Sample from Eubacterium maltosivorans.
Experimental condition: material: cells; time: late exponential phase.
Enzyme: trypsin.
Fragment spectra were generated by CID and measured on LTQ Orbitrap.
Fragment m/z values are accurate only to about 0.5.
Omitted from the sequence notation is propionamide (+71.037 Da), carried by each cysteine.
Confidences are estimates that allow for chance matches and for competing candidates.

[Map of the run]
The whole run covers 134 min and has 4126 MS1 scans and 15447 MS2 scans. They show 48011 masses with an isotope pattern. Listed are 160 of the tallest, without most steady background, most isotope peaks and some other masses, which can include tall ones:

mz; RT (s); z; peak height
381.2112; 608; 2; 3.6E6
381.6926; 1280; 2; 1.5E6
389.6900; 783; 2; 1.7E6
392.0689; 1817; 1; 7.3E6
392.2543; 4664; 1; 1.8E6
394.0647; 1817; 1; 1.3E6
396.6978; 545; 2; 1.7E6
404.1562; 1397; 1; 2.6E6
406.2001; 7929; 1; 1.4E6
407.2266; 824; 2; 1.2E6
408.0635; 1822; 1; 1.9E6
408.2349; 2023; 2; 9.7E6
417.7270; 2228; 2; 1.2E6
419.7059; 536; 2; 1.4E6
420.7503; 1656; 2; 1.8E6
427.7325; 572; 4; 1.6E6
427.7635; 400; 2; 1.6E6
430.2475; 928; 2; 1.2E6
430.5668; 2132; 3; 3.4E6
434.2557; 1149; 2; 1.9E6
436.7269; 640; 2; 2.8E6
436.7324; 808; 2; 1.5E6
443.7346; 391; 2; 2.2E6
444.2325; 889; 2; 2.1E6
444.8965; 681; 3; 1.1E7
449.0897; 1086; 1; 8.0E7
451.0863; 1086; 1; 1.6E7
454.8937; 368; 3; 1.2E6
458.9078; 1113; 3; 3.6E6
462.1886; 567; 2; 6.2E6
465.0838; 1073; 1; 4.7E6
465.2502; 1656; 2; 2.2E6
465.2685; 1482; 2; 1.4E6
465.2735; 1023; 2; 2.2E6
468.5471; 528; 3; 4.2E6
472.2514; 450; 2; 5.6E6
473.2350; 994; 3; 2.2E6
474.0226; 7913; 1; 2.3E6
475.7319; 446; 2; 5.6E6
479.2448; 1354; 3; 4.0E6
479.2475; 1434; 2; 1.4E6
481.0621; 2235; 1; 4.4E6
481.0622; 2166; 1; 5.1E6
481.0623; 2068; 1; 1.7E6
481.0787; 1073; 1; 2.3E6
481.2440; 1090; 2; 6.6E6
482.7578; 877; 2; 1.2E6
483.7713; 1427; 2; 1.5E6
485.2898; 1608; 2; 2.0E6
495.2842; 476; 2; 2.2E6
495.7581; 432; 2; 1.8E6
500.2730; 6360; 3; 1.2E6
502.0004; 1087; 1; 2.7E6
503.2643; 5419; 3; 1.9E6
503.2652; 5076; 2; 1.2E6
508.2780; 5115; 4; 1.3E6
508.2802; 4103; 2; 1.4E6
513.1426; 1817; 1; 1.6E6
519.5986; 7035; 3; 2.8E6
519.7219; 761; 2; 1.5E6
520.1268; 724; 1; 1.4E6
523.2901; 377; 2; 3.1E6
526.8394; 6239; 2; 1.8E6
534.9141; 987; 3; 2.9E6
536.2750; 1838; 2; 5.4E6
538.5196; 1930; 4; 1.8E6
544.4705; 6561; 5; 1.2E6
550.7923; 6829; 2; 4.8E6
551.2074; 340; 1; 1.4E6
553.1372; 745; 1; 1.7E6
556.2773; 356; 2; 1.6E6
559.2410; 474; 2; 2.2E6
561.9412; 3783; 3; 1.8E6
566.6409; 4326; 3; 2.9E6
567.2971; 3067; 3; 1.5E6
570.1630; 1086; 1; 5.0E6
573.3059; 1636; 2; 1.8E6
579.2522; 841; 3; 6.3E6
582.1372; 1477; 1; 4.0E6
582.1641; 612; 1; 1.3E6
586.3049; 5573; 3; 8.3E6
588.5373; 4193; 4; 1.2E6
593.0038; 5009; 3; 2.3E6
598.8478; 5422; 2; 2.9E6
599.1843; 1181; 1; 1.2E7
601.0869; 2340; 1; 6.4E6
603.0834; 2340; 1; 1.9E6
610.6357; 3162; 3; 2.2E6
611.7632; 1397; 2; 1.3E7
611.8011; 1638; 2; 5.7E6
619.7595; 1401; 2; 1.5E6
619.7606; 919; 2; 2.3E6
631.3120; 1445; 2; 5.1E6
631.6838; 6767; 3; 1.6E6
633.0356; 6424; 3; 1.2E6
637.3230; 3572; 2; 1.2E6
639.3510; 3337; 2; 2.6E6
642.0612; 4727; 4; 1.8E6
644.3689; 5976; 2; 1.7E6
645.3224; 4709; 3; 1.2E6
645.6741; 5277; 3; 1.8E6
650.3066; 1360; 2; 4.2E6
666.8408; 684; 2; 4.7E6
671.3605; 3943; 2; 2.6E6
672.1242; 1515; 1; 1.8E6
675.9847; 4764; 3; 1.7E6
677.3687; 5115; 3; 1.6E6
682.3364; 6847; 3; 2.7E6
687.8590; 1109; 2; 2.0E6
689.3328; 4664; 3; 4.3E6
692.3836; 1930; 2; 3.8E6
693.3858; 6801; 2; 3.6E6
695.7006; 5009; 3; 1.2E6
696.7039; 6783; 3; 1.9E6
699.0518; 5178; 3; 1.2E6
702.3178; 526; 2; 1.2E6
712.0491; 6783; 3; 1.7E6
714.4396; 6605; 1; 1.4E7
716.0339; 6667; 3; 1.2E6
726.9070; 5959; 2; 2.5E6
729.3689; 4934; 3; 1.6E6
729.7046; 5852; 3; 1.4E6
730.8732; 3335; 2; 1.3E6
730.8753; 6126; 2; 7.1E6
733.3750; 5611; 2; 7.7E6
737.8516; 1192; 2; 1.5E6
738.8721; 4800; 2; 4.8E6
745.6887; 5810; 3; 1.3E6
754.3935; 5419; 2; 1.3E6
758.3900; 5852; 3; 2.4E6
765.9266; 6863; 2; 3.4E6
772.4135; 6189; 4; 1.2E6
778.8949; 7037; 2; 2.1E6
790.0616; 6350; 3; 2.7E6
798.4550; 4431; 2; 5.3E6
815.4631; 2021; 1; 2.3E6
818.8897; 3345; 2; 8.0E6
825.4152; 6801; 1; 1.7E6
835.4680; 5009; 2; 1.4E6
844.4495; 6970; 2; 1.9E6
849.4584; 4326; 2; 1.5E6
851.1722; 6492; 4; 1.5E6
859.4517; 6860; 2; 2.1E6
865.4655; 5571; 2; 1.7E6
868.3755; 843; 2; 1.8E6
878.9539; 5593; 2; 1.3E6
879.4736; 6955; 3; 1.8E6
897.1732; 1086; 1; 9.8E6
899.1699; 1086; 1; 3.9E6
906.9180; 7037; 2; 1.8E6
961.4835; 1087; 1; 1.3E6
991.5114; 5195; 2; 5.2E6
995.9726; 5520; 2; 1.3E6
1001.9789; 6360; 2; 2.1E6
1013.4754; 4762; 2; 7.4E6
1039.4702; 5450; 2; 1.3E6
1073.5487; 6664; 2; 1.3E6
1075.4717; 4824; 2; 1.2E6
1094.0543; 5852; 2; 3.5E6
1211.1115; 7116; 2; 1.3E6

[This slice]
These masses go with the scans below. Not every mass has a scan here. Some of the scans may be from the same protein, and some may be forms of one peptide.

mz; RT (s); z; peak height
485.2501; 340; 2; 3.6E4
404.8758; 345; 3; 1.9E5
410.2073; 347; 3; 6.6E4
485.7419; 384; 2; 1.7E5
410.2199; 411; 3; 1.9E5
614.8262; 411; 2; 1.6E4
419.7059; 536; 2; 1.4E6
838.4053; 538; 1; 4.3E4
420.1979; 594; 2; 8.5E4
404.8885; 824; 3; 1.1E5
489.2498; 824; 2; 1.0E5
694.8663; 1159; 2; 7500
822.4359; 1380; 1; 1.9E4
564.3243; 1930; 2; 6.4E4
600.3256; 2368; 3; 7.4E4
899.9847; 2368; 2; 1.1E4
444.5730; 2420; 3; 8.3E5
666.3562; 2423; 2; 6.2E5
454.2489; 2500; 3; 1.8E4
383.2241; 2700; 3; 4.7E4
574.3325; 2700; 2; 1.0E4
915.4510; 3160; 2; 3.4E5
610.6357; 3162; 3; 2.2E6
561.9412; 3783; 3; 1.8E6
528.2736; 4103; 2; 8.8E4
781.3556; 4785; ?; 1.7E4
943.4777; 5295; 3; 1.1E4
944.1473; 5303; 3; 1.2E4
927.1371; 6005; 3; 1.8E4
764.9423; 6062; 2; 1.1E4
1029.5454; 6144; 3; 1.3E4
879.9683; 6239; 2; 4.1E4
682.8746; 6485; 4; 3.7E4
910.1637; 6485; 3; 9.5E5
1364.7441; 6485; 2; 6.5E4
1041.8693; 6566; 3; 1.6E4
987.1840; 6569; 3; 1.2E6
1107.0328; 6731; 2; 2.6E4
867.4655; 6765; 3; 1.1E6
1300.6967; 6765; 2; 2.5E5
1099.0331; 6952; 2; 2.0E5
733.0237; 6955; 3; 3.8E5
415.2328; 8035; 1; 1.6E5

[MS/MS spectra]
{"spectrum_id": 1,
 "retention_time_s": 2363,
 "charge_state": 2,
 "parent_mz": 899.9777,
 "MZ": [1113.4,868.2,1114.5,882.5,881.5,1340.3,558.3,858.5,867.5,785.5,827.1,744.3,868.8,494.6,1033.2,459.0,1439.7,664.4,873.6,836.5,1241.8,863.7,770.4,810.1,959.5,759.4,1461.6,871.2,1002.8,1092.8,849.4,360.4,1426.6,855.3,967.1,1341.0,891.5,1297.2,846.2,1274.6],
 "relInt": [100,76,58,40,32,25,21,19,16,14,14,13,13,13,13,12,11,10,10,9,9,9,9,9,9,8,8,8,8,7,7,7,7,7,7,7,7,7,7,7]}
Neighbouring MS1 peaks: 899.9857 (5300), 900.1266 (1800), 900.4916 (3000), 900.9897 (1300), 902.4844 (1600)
Sequence: M[+15.9949]IVVVKPGTPEEEVQK
Posterior probability: 0.90
Competing matches: -
Protein: 3-deoxy-7-phosphoheptulonate synthase (aroF, A0A4P9C9W5)
Peak assignments:
360.4  b3
459.0  b4
558.3  b5
744.3  y6-NH3
770.4  y14^2+
858.5  y7
959.5  y8
1113.4  y10
1114.5  y10 isotope
1241.8  y11
1439.7  y13

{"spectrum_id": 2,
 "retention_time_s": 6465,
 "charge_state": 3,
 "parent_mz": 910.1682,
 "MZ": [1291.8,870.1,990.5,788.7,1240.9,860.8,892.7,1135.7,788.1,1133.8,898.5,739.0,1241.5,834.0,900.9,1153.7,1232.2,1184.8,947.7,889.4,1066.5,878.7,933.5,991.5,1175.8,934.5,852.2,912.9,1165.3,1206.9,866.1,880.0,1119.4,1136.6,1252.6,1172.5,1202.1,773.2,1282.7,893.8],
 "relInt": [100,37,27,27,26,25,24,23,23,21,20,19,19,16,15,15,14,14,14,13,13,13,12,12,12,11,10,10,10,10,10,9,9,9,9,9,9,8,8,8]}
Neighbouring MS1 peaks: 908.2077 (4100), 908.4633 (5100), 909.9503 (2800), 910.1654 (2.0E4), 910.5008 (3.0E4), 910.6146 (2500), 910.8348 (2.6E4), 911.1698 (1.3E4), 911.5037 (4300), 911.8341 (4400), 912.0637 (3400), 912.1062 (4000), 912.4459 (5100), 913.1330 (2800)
Sequence: KVVISAPAGNDLPTIVYGVNEETLTK
Posterior probability: 0.90
Competing matches: -
Protein: Glyceraldehyde-3-phosphate dehydrogenase (gap, A0A4P9CD46)
Peak assignments:
739.0  b15^2+
788.7  b16^2+
870.1  b17^2+
898.5  b18^2+
933.5  y8
990.5  y9
991.5  y9 isotope
1153.7  y10
1184.8  b23^2+
1252.6  y11
1291.8  b25^2+

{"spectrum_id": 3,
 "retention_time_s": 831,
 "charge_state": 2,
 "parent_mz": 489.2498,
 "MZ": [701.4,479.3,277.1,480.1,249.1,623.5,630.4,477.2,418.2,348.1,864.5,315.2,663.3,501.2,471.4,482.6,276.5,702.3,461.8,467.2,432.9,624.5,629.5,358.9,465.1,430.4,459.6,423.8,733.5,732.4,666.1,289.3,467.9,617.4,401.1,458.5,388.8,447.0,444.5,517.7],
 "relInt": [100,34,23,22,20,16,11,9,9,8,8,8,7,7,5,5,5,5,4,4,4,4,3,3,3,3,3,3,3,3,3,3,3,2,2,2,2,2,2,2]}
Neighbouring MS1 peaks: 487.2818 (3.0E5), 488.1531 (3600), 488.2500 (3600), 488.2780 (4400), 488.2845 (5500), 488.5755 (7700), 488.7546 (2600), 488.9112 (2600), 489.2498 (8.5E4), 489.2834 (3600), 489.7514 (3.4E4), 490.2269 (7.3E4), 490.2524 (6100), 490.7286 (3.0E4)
Sequence: IYAEADPAK
Posterior probability: 0.99
Competing matches: -
Protein: Glyceraldehyde-3-phosphate dehydrogenase (gap, A0A4P9CD46)
Peak assignments:
249.1  a2
277.1  b2
315.2  y3
348.1  b3
432.9  y8^2+
477.2  b4
501.2  y5
630.4  y6
663.3  b6
701.4  y7
702.3  y7 isotope
732.4  a7
864.5  y8

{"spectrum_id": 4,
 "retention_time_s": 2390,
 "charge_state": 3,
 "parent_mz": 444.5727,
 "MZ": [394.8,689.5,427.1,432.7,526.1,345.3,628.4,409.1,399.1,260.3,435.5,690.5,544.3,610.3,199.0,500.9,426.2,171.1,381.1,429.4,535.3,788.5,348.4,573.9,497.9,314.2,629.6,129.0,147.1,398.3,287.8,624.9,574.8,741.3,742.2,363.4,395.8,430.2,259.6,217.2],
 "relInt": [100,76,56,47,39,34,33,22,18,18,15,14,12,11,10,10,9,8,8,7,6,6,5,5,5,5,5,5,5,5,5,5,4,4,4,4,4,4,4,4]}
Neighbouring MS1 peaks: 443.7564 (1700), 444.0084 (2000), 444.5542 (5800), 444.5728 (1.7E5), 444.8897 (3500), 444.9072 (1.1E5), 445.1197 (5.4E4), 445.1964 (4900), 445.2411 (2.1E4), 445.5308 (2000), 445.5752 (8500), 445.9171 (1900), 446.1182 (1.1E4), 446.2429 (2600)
Sequence: EDSIVVDGKEIK
Posterior probability: 0.99
Competing matches: -
Protein: Glyceraldehyde-3-phosphate dehydrogenase (gap, A0A4P9CD46)
Peak assignments:
147.1  y1
217.2  a2
260.3  y2
287.8  y5^2+
314.2  b3-H2O
345.3  y6^2+
394.8  y7^2+
435.5  y8-H2O^2+
500.9  y9^2+
535.3  y10-H2O^2+
544.3  b5
689.5  y6
690.5  y6 isotope
788.5  y7

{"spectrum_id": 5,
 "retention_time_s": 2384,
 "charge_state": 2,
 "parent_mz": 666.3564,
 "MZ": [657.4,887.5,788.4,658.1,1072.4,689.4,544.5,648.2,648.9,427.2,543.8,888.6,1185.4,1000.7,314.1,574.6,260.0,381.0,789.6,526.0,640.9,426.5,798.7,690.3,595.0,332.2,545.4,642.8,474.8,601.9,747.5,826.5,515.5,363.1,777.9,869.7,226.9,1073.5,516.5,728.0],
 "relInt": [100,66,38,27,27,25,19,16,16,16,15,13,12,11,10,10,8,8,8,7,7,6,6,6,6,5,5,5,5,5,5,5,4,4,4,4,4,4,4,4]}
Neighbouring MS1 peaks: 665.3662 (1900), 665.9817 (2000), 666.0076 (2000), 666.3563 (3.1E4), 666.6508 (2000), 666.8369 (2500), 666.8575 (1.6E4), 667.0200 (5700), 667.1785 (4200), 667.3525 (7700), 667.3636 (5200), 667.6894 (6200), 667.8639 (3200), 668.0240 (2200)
The same neutral mass as scan 4, at another charge and at about the same time. Recurring here: that scan's y2, y6 and y7.
Sequence: EDSIVVDGKEIK
Posterior probability: 0.99
Competing matches: -
Protein: Glyceraldehyde-3-phosphate dehydrogenase (gap, A0A4P9CD46)
Peak assignments:
226.9  b2-H2O
260.0  y2
314.1  b3-H2O
332.2  b3
427.2  b4-H2O
544.5  y10^2+
601.9  y11^2+
657.4  precursor-H2O^2+
689.4  y6
690.3  y6 isotope
788.4  y7
887.5  y8
888.6  y8 isotope
1000.7  y9
1072.4  b10
1073.5  b10 isotope
1185.4  b11

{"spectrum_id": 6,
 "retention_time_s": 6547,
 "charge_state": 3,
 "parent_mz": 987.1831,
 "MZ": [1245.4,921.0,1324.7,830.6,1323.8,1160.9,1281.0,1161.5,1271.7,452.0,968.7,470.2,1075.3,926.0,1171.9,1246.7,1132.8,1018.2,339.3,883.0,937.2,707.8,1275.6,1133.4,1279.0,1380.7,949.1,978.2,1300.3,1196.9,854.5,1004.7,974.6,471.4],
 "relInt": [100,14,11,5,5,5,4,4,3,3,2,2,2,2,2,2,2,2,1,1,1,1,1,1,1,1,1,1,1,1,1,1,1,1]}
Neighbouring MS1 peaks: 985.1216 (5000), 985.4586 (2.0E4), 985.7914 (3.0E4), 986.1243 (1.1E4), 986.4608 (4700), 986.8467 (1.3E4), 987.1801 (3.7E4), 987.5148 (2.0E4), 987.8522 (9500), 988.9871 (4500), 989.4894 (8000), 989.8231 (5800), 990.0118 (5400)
Sequence: VVISAPAGNDLPTIVYGVNEETLTKDDK picked at isotope +1
Posterior probability: 0.60
Competing matches: VVISAPAGN[+0.9840]DLPTIVYGVNEETLTKDDK (confidence 0.20); VVISAPAGNDLPTIVYGVN[+0.9840]EETLTKDDK (confidence 0.05)
Protein: Glyceraldehyde-3-phosphate dehydrogenase (gap, A0A4P9CD46)
Peak assignments (top candidate):
830.6  y23^3+
921.0  y26^3+
1160.9  y21^2+
1245.4  y23^2+
1271.7  y24-H2O^2+
1281.0  y24^2+

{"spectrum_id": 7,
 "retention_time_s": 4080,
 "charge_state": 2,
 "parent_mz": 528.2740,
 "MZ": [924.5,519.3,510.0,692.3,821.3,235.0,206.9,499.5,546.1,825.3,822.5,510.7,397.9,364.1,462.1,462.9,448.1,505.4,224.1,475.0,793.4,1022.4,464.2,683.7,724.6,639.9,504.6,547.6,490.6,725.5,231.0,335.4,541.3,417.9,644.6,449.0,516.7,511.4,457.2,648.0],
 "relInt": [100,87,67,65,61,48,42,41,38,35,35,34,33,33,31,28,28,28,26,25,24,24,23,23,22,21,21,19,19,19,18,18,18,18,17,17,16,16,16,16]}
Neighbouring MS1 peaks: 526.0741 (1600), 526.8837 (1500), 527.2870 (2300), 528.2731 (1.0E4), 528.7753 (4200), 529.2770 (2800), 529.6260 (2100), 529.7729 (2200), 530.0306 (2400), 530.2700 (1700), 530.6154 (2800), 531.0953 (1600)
Sequence: YAEFEGKVL
Posterior probability: 0.99
Competing matches: -
Protein: 3-deoxy-7-phosphoheptulonate synthase (aroF, A0A4P9C9W5)
Peak assignments:
206.9  a2
231.0  y2
235.0  b2
364.1  b3
462.9  b8^2+
519.3  precursor-H2O^2+
692.3  y6
821.3  y7
822.5  y7 isotope
825.3  b7
924.5  b8

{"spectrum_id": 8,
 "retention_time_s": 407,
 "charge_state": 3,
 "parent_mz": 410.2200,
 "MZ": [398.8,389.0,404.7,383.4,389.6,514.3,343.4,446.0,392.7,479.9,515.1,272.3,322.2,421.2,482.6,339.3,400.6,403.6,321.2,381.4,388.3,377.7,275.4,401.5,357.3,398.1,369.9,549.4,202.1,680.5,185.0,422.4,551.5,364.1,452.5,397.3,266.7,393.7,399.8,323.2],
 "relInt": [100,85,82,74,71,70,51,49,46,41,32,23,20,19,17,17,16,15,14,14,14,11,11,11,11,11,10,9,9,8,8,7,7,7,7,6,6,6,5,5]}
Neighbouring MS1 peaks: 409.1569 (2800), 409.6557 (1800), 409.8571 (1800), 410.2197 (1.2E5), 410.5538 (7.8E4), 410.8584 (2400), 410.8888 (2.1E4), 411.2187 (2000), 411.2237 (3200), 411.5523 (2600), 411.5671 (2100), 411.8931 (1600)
Sequence: SNHIVEKVM[+15.9949]R
Posterior probability: 0.99
Competing matches: -
Protein: 3-deoxy-7-phosphoheptulonate synthase (aroF, A0A4P9C9W5)
Peak assignments:
185.0  b2-NH3
202.1  b2
275.4  y4^2+
321.2  b3-H2O
322.2  y2
339.3  b3
343.4  y8^3+
389.6  y6^2+
421.2  y3
422.4  y3 isotope
446.0  y7^2+
514.3  y8^2+
549.4  y4
551.5  b5
680.5  b6

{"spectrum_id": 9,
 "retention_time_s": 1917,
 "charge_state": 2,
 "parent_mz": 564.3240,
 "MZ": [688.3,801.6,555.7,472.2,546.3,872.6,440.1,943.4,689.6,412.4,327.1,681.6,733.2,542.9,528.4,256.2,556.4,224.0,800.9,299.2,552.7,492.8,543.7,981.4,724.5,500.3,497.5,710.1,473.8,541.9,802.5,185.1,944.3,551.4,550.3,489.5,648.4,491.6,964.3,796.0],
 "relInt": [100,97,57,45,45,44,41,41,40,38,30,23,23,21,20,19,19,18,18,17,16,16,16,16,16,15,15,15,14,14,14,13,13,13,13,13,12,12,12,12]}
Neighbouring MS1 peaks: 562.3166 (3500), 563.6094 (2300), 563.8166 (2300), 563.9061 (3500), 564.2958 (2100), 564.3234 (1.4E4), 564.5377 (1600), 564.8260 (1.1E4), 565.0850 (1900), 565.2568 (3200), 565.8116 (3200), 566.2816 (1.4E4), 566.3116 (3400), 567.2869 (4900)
Sequence: LAAAIENQGLK
Posterior probability: 0.99
Competing matches: -
Protein: 3-deoxy-7-phosphoheptulonate synthase (aroF, A0A4P9C9W5)
Peak assignments:
185.1  b2
256.2  b3
299.2  a4 or y3-H2O
327.1  b4
440.1  b5
472.2  y9^2+
688.3  y6
801.6  y7
802.5  y7 isotope
872.6  y8
943.4  y9
944.3  y9 isotope
981.4  b10

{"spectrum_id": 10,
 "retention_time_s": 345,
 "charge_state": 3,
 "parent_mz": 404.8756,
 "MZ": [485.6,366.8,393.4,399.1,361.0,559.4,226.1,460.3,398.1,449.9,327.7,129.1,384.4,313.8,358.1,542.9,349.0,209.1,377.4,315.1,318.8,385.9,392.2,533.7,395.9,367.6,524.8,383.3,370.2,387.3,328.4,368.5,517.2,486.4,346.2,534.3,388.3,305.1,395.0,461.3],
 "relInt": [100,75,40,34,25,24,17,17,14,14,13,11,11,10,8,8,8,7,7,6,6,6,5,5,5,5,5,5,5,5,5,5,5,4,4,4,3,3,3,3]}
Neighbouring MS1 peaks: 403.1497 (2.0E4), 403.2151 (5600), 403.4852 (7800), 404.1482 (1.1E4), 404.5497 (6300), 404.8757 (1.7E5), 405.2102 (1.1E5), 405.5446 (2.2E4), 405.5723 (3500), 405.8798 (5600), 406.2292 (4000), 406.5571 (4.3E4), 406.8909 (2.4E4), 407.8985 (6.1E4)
Sequence: DKAMAHVNAGAK
Posterior probability: 0.99
Competing matches: -
Protein: Glyceraldehyde-3-phosphate dehydrogenase (gap, A0A4P9CD46)
Peak assignments:
129.1  y1-H2O
226.1  b2-H2O
313.8  b9^3+
327.7  b6^2+
346.2  y4
366.8  y11^3+
377.4  b7^2+
384.4  y8^2+
399.1  precursor-H2O^3+
449.9  y9^2+
460.3  y5
461.3  y5 isotope
485.6  y10^2+
517.2  b5
559.4  y6

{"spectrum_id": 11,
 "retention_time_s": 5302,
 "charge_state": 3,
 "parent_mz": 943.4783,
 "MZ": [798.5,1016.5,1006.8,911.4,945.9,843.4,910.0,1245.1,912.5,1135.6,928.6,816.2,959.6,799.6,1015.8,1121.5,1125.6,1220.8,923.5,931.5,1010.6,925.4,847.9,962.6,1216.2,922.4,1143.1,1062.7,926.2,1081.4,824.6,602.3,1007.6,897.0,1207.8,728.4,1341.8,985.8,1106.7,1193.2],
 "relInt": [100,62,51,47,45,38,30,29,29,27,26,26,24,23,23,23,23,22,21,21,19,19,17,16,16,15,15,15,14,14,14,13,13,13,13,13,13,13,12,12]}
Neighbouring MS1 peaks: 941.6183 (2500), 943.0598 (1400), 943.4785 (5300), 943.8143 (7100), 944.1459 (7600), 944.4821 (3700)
Sequence: IVQSMEKPGDNCTGTADVLPLEAQIK
Posterior probability: 0.90
Competing matches: -
Protein: ABC transporter substrate-binding protein (CPZ25_012950, A0A4P9CBG5)
Peak assignments:
728.4  y14^2+
798.5  y7
799.6  y7 isotope
816.2  b7
843.4  b16-H2O^2+
910.0  b17^2+
911.4  y8
912.5  y8 isotope
959.6  b18^2+
1006.8  y19^2+
1010.6  y9
1016.5  b19^2+
1121.5  b21^2+
1125.6  y10
1135.6  y21^2+
1341.8  b25^2+

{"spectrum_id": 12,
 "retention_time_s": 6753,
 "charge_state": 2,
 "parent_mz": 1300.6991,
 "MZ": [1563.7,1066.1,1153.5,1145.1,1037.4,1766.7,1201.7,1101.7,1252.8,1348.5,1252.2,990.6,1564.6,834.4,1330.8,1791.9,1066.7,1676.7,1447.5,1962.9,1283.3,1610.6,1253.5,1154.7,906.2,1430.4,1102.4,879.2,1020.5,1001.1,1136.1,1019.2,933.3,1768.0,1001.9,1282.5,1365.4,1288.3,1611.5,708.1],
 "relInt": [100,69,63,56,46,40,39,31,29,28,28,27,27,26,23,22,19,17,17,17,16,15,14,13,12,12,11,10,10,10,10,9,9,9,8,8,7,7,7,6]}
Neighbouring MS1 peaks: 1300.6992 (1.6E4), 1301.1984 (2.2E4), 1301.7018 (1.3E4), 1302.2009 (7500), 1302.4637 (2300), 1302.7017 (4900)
Against scan 2, the neutral mass is about 128.10 Da lighter. Shared peaks include that scan's y8, y9, y10 and y11.
Sequence: VVISAPAGNDLPTIVYGVNEETLTK
Posterior probability: 0.99
Competing matches: -
Protein: Glyceraldehyde-3-phosphate dehydrogenase (gap, A0A4P9CD46)
Peak assignments:
834.4  y7
906.2  b10-H2O
933.3  y8
990.6  y9
1020.5  b11-NH3
1037.4  b11
1066.1  y20^2+
1101.7  y21^2+
1136.1  y22-H2O^2+
1145.1  y22^2+
1153.5  y10
1154.7  y10 isotope
1201.7  y23^2+
1252.2  y11
1330.8  b14-H2O
1348.5  b14
1365.4  y12
1447.5  b15
1563.7  y14
1564.6  y14 isotope
1610.6  b16
1611.5  b16 isotope
1676.7  y15
1766.7  b18
1791.9  y16
1962.9  y18

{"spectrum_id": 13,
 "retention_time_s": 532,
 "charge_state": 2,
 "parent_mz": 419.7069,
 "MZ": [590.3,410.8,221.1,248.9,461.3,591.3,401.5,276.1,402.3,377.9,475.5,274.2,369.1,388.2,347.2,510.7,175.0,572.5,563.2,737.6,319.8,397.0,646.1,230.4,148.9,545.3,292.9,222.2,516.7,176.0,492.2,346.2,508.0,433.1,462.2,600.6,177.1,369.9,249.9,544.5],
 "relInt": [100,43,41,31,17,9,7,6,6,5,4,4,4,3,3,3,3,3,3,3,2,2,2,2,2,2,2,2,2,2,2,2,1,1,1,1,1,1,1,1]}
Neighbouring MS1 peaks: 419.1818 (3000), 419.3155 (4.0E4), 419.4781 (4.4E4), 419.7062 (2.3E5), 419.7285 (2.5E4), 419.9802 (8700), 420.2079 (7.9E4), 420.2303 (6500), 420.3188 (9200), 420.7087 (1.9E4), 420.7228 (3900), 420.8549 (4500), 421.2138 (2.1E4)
Sequence: TFENATR
Posterior probability: 0.99
Competing matches: -
Protein: 3-deoxy-7-phosphoheptulonate synthase (aroF, A0A4P9C9W5)
Peak assignments:
175.0  y1
221.1  a2
248.9  b2
276.1  y2
347.2  y3
369.1  y6^2+
410.8  precursor-H2O^2+
461.3  y4
462.2  y4 isotope
563.2  b5
590.3  y5
591.3  y5 isotope
646.1  b6-H2O

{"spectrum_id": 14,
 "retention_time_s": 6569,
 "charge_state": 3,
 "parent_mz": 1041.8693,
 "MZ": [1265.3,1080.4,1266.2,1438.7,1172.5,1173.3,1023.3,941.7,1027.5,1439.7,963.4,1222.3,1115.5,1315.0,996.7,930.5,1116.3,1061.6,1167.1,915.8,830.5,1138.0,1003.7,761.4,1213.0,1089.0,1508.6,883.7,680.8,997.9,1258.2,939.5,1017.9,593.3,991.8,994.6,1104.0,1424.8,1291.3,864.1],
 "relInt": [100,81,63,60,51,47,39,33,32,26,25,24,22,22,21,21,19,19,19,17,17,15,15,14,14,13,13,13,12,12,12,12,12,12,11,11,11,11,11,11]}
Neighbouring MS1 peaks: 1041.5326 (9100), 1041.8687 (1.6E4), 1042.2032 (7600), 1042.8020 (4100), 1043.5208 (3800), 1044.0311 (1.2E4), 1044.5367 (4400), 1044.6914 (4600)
Sequence: IGEGHVSVIAGPCSVESEEQIVEIARDVK picked at isotope +2
Posterior probability: 0.85
Competing matches: -
Protein: 3-deoxy-7-phosphoheptulonate synthase (aroF, A0A4P9C9W5)
Peak assignments:
593.3  b6
761.4  b8-H2O
830.5  y7
941.7  y26^3+
963.4  b10
1080.4  y19^2+
1115.5  y20^2+
1172.5  y21^2+
1265.3  y23^2+
1315.0  y24^2+
1438.7  b27^2+

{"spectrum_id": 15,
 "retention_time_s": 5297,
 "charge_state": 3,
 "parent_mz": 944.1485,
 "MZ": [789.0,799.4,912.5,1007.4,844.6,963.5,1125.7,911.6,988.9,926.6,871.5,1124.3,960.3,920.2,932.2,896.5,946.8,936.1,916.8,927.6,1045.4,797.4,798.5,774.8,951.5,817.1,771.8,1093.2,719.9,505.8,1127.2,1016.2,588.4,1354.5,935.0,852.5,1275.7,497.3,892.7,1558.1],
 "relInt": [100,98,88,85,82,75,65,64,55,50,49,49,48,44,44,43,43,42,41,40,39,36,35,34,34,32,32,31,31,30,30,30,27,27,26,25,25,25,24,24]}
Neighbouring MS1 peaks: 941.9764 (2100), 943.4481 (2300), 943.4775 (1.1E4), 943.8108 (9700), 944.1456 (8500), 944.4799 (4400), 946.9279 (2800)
Sequence: IVQSMEKPGDNCTGTADVLPLEAQIK picked at isotope +2
Posterior probability: 0.80
Competing matches: IVQSMEKPGDN[+0.9840]CTGTADVLPLEAQIK picked at isotope +1 (confidence 0.05)
Protein: ABC transporter substrate-binding protein (CPZ25_012950, A0A4P9CBG5)
Peak assignments (top candidate):
505.8  y9^2+
588.4  y5
817.1  b15^2+
852.5  b16^2+
911.6  y8
1007.4  y19^2+
1016.2  b19^2+
1125.7  y10

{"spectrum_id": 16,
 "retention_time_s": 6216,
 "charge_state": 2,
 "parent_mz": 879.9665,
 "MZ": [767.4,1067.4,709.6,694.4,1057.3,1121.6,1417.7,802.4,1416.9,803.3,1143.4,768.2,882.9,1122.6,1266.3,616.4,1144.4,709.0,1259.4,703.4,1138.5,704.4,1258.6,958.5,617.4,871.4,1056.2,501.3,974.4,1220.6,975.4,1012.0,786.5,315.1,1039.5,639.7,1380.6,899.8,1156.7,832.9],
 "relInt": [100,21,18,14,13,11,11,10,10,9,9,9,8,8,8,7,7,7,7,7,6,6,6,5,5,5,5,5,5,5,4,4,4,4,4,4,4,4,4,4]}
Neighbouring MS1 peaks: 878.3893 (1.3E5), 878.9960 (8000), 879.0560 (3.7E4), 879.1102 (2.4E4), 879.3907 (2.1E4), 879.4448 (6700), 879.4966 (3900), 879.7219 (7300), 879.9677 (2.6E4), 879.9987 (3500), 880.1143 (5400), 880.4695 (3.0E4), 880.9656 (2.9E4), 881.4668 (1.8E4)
Sequence: GGDIPVVFTAVSDPVSAK
Posterior probability: 0.90
Competing matches: -
Protein: ABC transporter substrate-binding protein (CPZ25_012950, A0A4P9CBG5)
Peak assignments:
315.1  a4
501.3  y5
616.4  y6
703.4  y7
709.0  y14^2+
767.4  b8-H2O
768.2  b8-H2O isotope
802.4  y8
974.4  y10
1121.6  y11
1122.6  y11 isotope
1143.4  b12
1144.4  b12 isotope
1220.6  y12
1258.6  b13
1416.9  y14
1417.7  y14 isotope

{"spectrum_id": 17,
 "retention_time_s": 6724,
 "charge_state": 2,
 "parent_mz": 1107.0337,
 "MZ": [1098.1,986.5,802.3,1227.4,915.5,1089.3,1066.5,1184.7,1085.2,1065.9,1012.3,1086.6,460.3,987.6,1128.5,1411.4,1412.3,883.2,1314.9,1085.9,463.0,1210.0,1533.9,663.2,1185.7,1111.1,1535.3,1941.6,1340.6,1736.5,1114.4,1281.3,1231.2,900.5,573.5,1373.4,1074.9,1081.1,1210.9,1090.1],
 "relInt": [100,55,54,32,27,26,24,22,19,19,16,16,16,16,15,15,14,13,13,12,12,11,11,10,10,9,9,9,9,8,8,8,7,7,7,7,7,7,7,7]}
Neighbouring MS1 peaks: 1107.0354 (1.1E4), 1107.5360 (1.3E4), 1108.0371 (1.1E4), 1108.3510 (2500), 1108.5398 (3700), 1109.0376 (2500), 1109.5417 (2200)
Sequence: QM[+15.9949]FGAEGYEVVAINDLTSPR
Posterior probability: 0.99
Competing matches: -
Protein: Glyceraldehyde-3-phosphate dehydrogenase (gap, A0A4P9CD46)
Peak assignments:
460.3  y4
463.0  b4-NH3
573.5  y5
663.2  b6-NH3
802.3  y7
883.2  b8-NH3
900.5  b8
915.5  y8
986.5  y9
987.6  y9 isotope
1012.3  b9-NH3
1085.9  y10
1098.1  precursor-H2O^2+
1128.5  b10
1184.7  y11
1185.7  y11 isotope
1227.4  b11
1281.3  b12-NH3
1411.4  b13
1412.3  b13 isotope
1533.9  y14
1736.5  b16-NH3

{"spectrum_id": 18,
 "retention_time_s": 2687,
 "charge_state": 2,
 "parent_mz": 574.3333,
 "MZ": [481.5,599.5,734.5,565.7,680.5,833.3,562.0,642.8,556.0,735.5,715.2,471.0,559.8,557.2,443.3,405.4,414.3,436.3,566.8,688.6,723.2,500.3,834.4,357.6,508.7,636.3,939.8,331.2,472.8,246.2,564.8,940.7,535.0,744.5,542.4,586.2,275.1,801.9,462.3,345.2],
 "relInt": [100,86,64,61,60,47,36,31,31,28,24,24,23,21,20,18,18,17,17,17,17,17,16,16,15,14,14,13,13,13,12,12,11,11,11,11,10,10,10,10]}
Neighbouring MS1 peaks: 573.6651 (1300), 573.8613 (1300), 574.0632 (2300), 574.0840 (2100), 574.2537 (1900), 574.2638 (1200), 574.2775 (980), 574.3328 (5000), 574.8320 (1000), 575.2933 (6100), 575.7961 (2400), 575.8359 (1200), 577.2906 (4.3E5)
Sequence: SVKVAINGFGR
Posterior probability: 0.90
Competing matches: -
Protein: Glyceraldehyde-3-phosphate dehydrogenase (gap, A0A4P9CD46)
Peak assignments:
414.3  b4
436.3  y4
481.5  y9^2+
565.7  precursor-H2O^2+
734.5  y7
735.5  y7 isotope
833.3  y8
834.4  y8 isotope

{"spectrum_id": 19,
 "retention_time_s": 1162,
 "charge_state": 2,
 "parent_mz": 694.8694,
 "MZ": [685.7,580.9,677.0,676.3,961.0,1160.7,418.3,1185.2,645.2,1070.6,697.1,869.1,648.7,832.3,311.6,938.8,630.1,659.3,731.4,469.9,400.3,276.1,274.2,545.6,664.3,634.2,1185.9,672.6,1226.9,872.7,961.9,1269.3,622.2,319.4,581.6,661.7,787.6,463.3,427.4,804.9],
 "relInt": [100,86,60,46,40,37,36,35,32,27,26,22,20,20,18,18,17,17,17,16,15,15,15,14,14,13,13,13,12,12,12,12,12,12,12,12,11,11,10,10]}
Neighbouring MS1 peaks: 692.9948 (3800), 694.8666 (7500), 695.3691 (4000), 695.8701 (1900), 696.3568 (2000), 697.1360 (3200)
Sequence: VEAKEDSIVVDGK
Posterior probability: 0.99
Competing matches: -
Protein: Glyceraldehyde-3-phosphate dehydrogenase (gap, A0A4P9CD46)
Peak assignments:
418.3  y4
580.9  y11^2+
630.1  y6
645.2  y12^2+
685.7  precursor-H2O^2+
832.3  y8
961.0  y9
961.9  y9 isotope
1070.6  b10
1160.7  y11

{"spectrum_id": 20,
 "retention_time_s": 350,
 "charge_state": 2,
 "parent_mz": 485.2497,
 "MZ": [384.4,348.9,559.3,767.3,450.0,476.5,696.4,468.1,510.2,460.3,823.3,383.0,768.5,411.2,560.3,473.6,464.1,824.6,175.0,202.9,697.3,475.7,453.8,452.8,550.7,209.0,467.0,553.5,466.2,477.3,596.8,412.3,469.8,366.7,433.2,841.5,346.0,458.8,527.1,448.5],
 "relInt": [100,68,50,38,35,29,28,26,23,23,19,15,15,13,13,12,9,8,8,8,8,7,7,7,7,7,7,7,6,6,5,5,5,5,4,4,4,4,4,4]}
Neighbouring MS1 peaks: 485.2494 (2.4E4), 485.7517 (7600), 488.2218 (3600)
Against scan 10, the neutral mass is about 243.12 Da lighter. The peaks in common include scan 10's y5, y6, y8^2+ and y9^2+.
Sequence: AMAHVNAGAK
Posterior probability: 0.99
Competing matches: -
Protein: Glyceraldehyde-3-phosphate dehydrogenase (gap, A0A4P9CD46)
Peak assignments:
175.0  a2
348.9  y7^2+
384.4  y8^2+
411.2  b4
412.3  b4 isotope
450.0  y9^2+
460.3  y5
476.5  precursor-H2O^2+
510.2  b5
559.3  y6
560.3  y6 isotope
696.4  y7
697.3  y7 isotope
767.3  y8
768.5  y8 isotope
823.3  b9

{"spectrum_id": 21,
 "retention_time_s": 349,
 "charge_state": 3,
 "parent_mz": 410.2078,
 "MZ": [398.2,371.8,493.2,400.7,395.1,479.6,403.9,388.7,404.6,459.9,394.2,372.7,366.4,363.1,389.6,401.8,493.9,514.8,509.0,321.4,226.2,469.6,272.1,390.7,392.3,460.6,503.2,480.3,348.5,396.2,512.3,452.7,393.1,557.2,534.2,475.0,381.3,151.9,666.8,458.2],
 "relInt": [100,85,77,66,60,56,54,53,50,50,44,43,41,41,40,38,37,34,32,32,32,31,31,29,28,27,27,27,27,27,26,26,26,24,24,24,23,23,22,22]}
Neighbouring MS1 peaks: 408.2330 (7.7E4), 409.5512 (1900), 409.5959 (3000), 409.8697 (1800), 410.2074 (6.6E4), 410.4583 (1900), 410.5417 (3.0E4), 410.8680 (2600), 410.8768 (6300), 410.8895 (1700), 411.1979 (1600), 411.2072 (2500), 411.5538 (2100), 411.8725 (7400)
Sequence: DKAM[+15.9949]AHVNAGAK
Posterior probability: 0.90
Competing matches: -
Protein: Glyceraldehyde-3-phosphate dehydrogenase (gap, A0A4P9CD46)
Peak assignments:
348.5  y7^2+
404.6  precursor-H2O^3+
458.2  y9^2+
493.2  y10^2+
557.2  y11^2+

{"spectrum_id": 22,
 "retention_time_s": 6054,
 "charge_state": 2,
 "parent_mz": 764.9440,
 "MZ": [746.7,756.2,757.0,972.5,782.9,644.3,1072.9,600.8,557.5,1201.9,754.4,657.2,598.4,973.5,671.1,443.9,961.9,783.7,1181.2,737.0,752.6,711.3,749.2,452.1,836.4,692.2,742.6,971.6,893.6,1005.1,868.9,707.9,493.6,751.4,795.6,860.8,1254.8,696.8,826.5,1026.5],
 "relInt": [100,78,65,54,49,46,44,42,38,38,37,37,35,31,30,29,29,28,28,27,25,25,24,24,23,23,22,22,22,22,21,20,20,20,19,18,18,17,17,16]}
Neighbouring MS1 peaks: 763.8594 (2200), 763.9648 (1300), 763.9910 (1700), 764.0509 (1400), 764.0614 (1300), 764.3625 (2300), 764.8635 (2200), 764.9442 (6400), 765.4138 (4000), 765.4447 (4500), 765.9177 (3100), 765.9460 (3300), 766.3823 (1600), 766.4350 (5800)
Sequence: NTLDLSCIPLLKK
Posterior probability: 0.99
Competing matches: -
Protein: 3-deoxy-7-phosphoheptulonate synthase (aroF, A0A4P9C9W5)
Peak assignments:
598.4  y5
600.8  y10^2+
644.3  b6
657.2  y11^2+
707.9  y12^2+
711.3  y6
756.2  precursor-H2O^2+
972.5  y8
973.5  y8 isotope
1254.8  b11

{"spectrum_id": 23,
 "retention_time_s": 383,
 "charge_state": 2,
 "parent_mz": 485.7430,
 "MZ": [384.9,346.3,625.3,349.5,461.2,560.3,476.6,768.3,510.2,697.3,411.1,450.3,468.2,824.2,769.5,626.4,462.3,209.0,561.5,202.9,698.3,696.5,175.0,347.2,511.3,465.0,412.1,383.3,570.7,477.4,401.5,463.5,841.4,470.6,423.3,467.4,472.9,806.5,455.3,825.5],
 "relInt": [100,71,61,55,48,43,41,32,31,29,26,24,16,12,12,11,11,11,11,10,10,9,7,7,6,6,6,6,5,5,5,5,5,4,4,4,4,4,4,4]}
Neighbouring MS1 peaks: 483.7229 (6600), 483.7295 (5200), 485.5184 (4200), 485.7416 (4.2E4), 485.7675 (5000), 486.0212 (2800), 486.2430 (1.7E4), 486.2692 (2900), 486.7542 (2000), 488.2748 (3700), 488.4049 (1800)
Against scan 20, the neutral mass is about 0.99 Da heavier. Shared peaks include scan 20's b4, b5, y8^2+ and y9^2+.
Sequence: AMAHVN[+0.9840]AGAK
Posterior probability: 0.99
Competing matches: -
Protein: Glyceraldehyde-3-phosphate dehydrogenase (gap, A0A4P9CD46)
Peak assignments:
175.0  a2
202.9  b2
346.3  y4
349.5  y7^2+
384.9  y8^2+
411.1  b4
412.1  b4 isotope
450.3  y9^2+
461.2  y5
462.3  y5 isotope
476.6  precursor-H2O^2+
510.2  b5
511.3  b5 isotope
560.3  y6
561.5  y6 isotope
625.3  b6
626.4  b6 isotope
697.3  y7
698.3  y7 isotope
768.3  y8
769.5  y8 isotope
806.5  b9-H2O
824.2  b9

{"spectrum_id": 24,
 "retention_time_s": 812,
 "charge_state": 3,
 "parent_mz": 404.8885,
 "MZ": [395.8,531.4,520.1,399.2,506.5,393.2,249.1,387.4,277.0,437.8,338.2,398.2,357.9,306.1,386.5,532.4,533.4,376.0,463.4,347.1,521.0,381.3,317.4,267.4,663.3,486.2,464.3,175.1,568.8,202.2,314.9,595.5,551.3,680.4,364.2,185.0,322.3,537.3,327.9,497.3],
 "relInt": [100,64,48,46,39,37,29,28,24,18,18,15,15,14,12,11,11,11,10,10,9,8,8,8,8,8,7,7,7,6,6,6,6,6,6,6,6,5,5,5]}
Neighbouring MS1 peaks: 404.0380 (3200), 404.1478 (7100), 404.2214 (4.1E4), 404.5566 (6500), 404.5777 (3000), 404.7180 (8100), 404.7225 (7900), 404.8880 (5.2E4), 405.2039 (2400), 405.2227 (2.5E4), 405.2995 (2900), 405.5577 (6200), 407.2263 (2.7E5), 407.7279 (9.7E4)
Compared with scan 8, the neutral mass is about 15.99 Da lighter. The peaks in common include that scan's b2, b5 and b6. Shifted by that mass, divided by the ion's charge: that scan's y2 to 306.1, y6^2+ to 381.3, y7^2+ to 437.8, y8^2+ to 506.5, y8^3+ to 338.2.
Sequence: SNHIVEKVMR
Posterior probability: 0.99
Competing matches: -
Protein: 3-deoxy-7-phosphoheptulonate synthase (aroF, A0A4P9C9W5)
Peak assignments:
175.1  y1
185.0  b2-NH3
202.2  b2
306.1  y2
338.2  y8^3+
347.1  b9^3+
376.0  y9^3+
381.3  y6^2+
395.8  b7-H2O^2+
399.2  precursor-H2O^3+
437.8  y7^2+
506.5  y8^2+
520.1  b9^2+
551.3  b5
663.3  b6-NH3
680.4  b6

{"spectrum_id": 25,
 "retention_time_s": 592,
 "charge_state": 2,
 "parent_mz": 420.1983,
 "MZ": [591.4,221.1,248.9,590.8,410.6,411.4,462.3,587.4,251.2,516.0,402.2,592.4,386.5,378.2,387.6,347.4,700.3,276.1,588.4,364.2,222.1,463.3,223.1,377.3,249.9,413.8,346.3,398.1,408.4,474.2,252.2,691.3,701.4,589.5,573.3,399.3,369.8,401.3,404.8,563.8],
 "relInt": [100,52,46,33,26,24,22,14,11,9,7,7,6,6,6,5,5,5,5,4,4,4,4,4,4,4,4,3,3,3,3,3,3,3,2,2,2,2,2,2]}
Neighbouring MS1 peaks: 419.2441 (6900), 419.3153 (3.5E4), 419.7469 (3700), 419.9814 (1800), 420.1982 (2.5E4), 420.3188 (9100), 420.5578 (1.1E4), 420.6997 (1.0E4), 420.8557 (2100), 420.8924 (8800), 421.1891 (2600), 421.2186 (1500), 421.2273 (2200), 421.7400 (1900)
Compared with scan 13, the neutral mass is about 0.98 Da heavier. The peaks in common include scan 13's b2, y2 and y3.
Sequence: TFEN[+0.9840]ATR
Posterior probability: 0.98
Competing matches: -
Protein: 3-deoxy-7-phosphoheptulonate synthase (aroF, A0A4P9C9W5)
Peak assignments:
221.1  a2
248.9  b2
276.1  y2
347.4  y3
378.2  b3
462.3  y4
463.3  y4 isotope
573.3  y5-H2O
591.4  y5
592.4  y5 isotope

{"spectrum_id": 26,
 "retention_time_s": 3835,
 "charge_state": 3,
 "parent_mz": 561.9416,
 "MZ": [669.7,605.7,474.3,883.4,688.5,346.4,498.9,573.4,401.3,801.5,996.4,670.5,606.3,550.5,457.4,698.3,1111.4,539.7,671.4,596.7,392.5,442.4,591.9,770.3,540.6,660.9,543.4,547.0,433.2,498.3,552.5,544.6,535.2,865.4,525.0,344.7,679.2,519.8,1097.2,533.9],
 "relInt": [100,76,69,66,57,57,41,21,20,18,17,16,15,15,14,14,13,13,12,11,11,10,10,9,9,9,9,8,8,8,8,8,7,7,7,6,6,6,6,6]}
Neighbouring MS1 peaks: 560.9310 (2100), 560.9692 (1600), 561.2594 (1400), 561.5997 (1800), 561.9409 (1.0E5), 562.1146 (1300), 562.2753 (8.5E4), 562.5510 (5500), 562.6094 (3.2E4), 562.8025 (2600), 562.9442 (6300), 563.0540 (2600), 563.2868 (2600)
Sequence: AFHPDDSIIDVQGNR
Posterior probability: 0.99
Competing matches: -
Protein: 3-deoxy-7-phosphoheptulonate synthase (aroF, A0A4P9C9W5)
Peak assignments:
344.7  y6^2+
346.4  y3
392.5  y7-H2O^2+
401.3  y7^2+
433.2  b8-H2O^2+
442.4  b8^2+
474.3  y4
498.9  b9^2+
573.4  y5
605.7  b11^2+
660.9  b12-H2O^2+
669.7  b12^2+
688.5  y6
698.3  b13^2+
770.3  b7
801.5  y7
865.4  b8-H2O
883.4  b8
996.4  b9
1111.4  b10

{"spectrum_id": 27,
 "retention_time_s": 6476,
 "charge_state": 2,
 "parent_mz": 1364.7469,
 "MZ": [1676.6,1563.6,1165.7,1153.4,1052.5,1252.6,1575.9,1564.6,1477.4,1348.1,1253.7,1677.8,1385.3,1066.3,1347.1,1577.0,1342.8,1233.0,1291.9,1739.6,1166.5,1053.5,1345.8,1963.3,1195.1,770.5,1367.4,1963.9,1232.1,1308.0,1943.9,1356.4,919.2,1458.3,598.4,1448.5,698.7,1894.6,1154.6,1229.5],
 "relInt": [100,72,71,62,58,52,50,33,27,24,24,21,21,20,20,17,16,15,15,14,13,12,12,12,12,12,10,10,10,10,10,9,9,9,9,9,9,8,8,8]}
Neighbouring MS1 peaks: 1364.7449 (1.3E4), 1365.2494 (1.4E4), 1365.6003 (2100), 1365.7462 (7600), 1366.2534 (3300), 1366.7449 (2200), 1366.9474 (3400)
Relative to scan 12, this peptide measures about 128.10 Da heavier. The peaks in common include that scan's y10, y11, y14, y15 and y20^2+. Shifted by that mass: that scan's b11 to 1165.7 (b12 here), b15 to 1575.9 (b16 here).
Sequence: KVVISAPAGNDLPTIVYGVNEETLTK
Posterior probability: 0.90
Competing matches: -
Protein: Glyceraldehyde-3-phosphate dehydrogenase (gap, A0A4P9CD46)
Peak assignments:
598.4  b6
1052.5  b11
1053.5  b11 isotope
1066.3  y20^2+
1153.4  y10
1165.7  b12
1252.6  y11
1253.7  y11 isotope
1291.9  b25^2+ or y25-H2O^2+
1345.8  b14-H2O
1563.6  y14
1564.6  y14 isotope
1575.9  b16
1577.0  b16 isotope
1676.6  y15
1677.8  y15 isotope

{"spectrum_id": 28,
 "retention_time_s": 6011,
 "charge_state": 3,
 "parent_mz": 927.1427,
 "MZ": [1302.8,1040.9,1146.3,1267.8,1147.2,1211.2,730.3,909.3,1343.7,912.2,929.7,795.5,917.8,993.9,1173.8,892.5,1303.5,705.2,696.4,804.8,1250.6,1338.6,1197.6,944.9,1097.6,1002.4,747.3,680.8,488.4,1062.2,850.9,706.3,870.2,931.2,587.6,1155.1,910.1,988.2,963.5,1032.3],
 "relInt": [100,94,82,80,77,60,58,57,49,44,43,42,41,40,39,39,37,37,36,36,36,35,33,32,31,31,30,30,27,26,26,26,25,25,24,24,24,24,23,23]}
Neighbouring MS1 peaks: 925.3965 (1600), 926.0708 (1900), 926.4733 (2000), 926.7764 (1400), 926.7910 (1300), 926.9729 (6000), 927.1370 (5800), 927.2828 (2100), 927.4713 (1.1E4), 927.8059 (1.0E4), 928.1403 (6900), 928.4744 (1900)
Sequence: IGEGHVSVIAGPCSVESEEQIVEIAR
Posterior probability: 0.90
Competing matches: -
Protein: 3-deoxy-7-phosphoheptulonate synthase (aroF, A0A4P9C9W5)
Peak assignments:
488.4  y4
587.6  y5 or y10^2+
892.5  b9
909.3  y16^2+
912.2  b18^2+
944.9  y17^2+
963.5  b10
1040.9  b20^2+
1173.8  y10
1211.2  b23^2+
1267.8  b24^2+
1302.8  y11
1303.5  b25^2+

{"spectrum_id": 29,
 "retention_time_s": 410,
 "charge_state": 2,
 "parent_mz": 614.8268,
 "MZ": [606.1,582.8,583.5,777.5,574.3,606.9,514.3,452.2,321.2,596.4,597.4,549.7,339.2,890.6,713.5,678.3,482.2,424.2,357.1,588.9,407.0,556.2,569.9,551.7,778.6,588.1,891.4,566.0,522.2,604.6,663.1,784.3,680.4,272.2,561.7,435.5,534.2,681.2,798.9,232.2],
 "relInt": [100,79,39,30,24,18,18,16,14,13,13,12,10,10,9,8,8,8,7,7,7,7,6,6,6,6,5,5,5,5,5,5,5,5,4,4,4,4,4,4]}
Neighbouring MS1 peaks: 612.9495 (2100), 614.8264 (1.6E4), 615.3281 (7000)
Same neutral mass as scan 8, in a different charge state and at about the same time. The peaks in common include that scan's b3, b6, y4 and y8^2+.
Sequence: SNHIVEKVM[+15.9949]R
Posterior probability: 0.99
Competing matches: -
Protein: 3-deoxy-7-phosphoheptulonate synthase (aroF, A0A4P9C9W5)
Peak assignments:
321.2  b3-H2O
339.2  b3
424.2  a4
452.2  b4
514.3  y8^2+
534.2  b5-NH3
549.7  y4
606.1  precursor-H2O^2+
678.3  y5
680.4  b6
777.5  y6
778.6  y6 isotope
890.6  y7
891.4  y7 isotope

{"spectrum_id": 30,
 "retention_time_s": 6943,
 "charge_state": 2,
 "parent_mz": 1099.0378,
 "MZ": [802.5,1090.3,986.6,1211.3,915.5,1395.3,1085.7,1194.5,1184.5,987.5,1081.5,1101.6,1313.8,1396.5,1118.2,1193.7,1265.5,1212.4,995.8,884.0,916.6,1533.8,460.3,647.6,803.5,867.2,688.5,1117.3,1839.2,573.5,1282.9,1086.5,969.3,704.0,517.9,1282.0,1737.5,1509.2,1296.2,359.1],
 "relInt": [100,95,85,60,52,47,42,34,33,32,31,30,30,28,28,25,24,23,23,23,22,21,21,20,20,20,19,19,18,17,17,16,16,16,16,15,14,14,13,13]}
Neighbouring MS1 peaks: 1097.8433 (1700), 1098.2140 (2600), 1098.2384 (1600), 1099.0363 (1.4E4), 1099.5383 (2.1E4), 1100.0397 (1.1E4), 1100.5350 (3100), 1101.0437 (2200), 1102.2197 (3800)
Compared with scan 17, the neutral mass is about 15.99 Da lighter. Shared peaks include scan 17's y4, y5, y7, y8, y9, y10, y11 and y14. Moved by the same mass: that scan's b11 to 1211.3.
Sequence: QMFGAEGYEVVAINDLTSPR
Posterior probability: 0.99
Competing matches: -
Protein: Glyceraldehyde-3-phosphate dehydrogenase (gap, A0A4P9CD46)
Peak assignments:
359.1  y3
460.3  y4
573.5  y5
688.5  y6
802.5  y7
803.5  y7 isotope
915.5  y8
916.6  y8 isotope
969.3  y18^2+ or y9-NH3
986.6  y9
987.5  y9 isotope
1085.7  y10
1090.3  precursor-H2O^2+
1184.5  y11
1193.7  b11-H2O
1194.5  b11-NH3
1211.3  b11
1212.4  b11 isotope
1265.5  b12-NH3
1313.8  y12
1533.8  y14

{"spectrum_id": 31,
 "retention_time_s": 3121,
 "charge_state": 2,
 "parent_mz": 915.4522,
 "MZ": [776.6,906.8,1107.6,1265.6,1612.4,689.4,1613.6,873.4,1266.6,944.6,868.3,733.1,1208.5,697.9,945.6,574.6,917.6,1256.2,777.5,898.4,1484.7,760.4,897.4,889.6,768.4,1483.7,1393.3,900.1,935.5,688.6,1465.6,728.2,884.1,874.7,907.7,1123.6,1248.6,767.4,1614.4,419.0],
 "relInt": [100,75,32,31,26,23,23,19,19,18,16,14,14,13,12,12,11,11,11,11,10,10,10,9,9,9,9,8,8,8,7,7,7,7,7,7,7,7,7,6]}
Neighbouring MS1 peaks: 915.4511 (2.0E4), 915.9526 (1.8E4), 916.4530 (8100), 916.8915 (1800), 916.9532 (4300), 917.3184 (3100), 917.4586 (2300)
Sequence: YDSAQGTYALADKVEAK
Posterior probability: 0.99
Competing matches: -
Protein: Glyceraldehyde-3-phosphate dehydrogenase (gap, A0A4P9CD46)
Peak assignments:
419.0  b4-H2O
574.6  y5
688.6  y13-H2O^2+
689.4  y6
733.1  y14^2+
760.4  y7
767.4  y15-H2O^2+
776.6  y15^2+
868.3  b8-H2O
873.4  y8
906.8  precursor-H2O^2+
944.6  y9
945.6  y9 isotope
1107.6  y10
1123.6  b11-H2O
1208.5  y11
1248.6  y12-NH3
1256.2  b12
1265.6  y12
1266.6  y12 isotope
1465.6  b14-H2O
1483.7  b14

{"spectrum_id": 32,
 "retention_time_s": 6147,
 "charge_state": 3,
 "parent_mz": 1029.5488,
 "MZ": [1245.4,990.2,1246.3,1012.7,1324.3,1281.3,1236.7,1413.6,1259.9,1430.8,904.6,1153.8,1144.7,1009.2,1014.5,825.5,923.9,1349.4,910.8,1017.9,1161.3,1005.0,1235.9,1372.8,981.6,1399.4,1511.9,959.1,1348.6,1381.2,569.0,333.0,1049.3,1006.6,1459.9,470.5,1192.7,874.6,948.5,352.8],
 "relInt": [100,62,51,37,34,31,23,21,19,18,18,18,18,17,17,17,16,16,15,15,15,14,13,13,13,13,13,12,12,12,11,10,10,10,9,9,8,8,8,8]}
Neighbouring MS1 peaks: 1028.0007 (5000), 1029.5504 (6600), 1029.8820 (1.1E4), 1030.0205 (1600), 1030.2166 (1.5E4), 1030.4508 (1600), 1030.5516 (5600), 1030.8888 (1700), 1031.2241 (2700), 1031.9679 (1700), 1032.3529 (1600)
Sequence: KVVISAPAGNDLPTIVYGVNEETLTKDDK
Posterior probability: 0.90
Competing matches: -
Protein: Glyceraldehyde-3-phosphate dehydrogenase (gap, A0A4P9CD46)
Peak assignments:
1005.0  b20^2+
1009.2  y18-H2O^2+
1017.9  y18^2+
1161.3  y21^2+
1192.7  y10
1245.4  y23^2+
1324.3  y25^2+
1348.6  y12
1381.2  y26^2+
1413.6  b27^2+
1511.9  y13

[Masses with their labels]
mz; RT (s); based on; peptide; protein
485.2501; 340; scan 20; AMAHVNAGAK; gap
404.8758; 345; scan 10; DKAMAHVNAGAK; gap
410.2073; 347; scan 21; DKAM[+15.9949]AHVNAGAK; gap
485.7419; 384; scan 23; AMAHVN[+0.9840]AGAK; gap
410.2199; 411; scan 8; SNHIVEKVM[+15.9949]R; aroF
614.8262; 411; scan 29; SNHIVEKVM[+15.9949]R; aroF
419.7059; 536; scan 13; TFENATR; aroF
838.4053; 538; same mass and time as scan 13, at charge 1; TFENATR; aroF
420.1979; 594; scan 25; TFEN[+0.9840]ATR; aroF
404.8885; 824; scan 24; SNHIVEKVMR; aroF
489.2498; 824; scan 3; IYAEADPAK; gap
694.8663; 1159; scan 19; VEAKEDSIVVDGK; gap
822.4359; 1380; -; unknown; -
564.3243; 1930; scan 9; LAAAIENQGLK; aroF
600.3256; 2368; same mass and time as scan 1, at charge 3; M[+15.9949]IVVVKPGTPEEEVQK; aroF
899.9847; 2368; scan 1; M[+15.9949]IVVVKPGTPEEEVQK; aroF
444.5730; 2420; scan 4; EDSIVVDGKEIK; gap
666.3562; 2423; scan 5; EDSIVVDGKEIK; gap
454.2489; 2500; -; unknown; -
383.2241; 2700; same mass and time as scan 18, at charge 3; SVKVAINGFGR; gap
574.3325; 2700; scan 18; SVKVAINGFGR; gap
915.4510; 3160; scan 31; YDSAQGTYALADKVEAK; gap
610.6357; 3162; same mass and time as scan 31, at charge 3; YDSAQGTYALADKVEAK; gap
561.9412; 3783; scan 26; AFHPDDSIIDVQGNR; aroF
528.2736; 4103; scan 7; YAEFEGKVL; aroF
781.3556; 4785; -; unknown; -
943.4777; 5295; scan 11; IVQSMEKPGDNCTGTADVLPLEAQIK; ABC transporter substrate-binding protein (A0A4P9CBG5)
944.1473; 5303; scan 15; IVQSMEKPGDNCTGTADVLPLEAQIK picked at isotope +2 (uncertain); ABC transporter substrate-binding protein (A0A4P9CBG5)
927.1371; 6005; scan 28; IGEGHVSVIAGPCSVESEEQIVEIAR; aroF
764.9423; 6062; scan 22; NTLDLSCIPLLKK; aroF
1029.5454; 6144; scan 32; KVVISAPAGNDLPTIVYGVNEETLTKDDK; gap
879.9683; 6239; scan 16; GGDIPVVFTAVSDPVSAK; ABC transporter substrate-binding protein (A0A4P9CBG5)
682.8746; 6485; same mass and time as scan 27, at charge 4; KVVISAPAGNDLPTIVYGVNEETLTK; gap
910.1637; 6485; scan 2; KVVISAPAGNDLPTIVYGVNEETLTK; gap
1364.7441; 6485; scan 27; KVVISAPAGNDLPTIVYGVNEETLTK; gap
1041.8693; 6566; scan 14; IGEGHVSVIAGPCSVESEEQIVEIARDVK picked at isotope +2; aroF
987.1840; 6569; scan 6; VVISAPAGNDLPTIVYGVNEETLTKDDK picked at isotope +1 (uncertain); gap
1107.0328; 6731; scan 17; QM[+15.9949]FGAEGYEVVAINDLTSPR; gap
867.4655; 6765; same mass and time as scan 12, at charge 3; VVISAPAGNDLPTIVYGVNEETLTK; gap
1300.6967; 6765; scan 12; VVISAPAGNDLPTIVYGVNEETLTK; gap
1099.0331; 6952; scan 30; QMFGAEGYEVVAINDLTSPR; gap
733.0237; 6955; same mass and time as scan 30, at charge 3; QMFGAEGYEVVAINDLTSPR; gap
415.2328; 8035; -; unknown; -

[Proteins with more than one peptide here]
- Scans 1, 7, 8, 9, 13, 14, 22, 24, 25, 26, 28 and 29: 9 peptides of 3-deoxy-7-phosphoheptulonate synthase (aroF, A0A4P9C9W5). These scans cover residues 1-27, 55-64, 75-118, 240-259 and 328-336 of its 336 residues.
- Scans 2, 3, 4, 5, 6, 10, 12, 17, 18, 19, 20, 21, 23, 27, 30, 31 and 32: 12 peptides of Glyceraldehyde-3-phosphate dehydrogenase (gap, A0A4P9CD46). These scans cover residues 2-12, 20-39, 47-84 and 106-146 of its 337 residues.
- Scans 11, 15 and 16: 2 peptides of ABC transporter substrate-binding protein (CPZ25_012950, A0A4P9CBG5). These scans cover residues 119-162 of its 335 residues.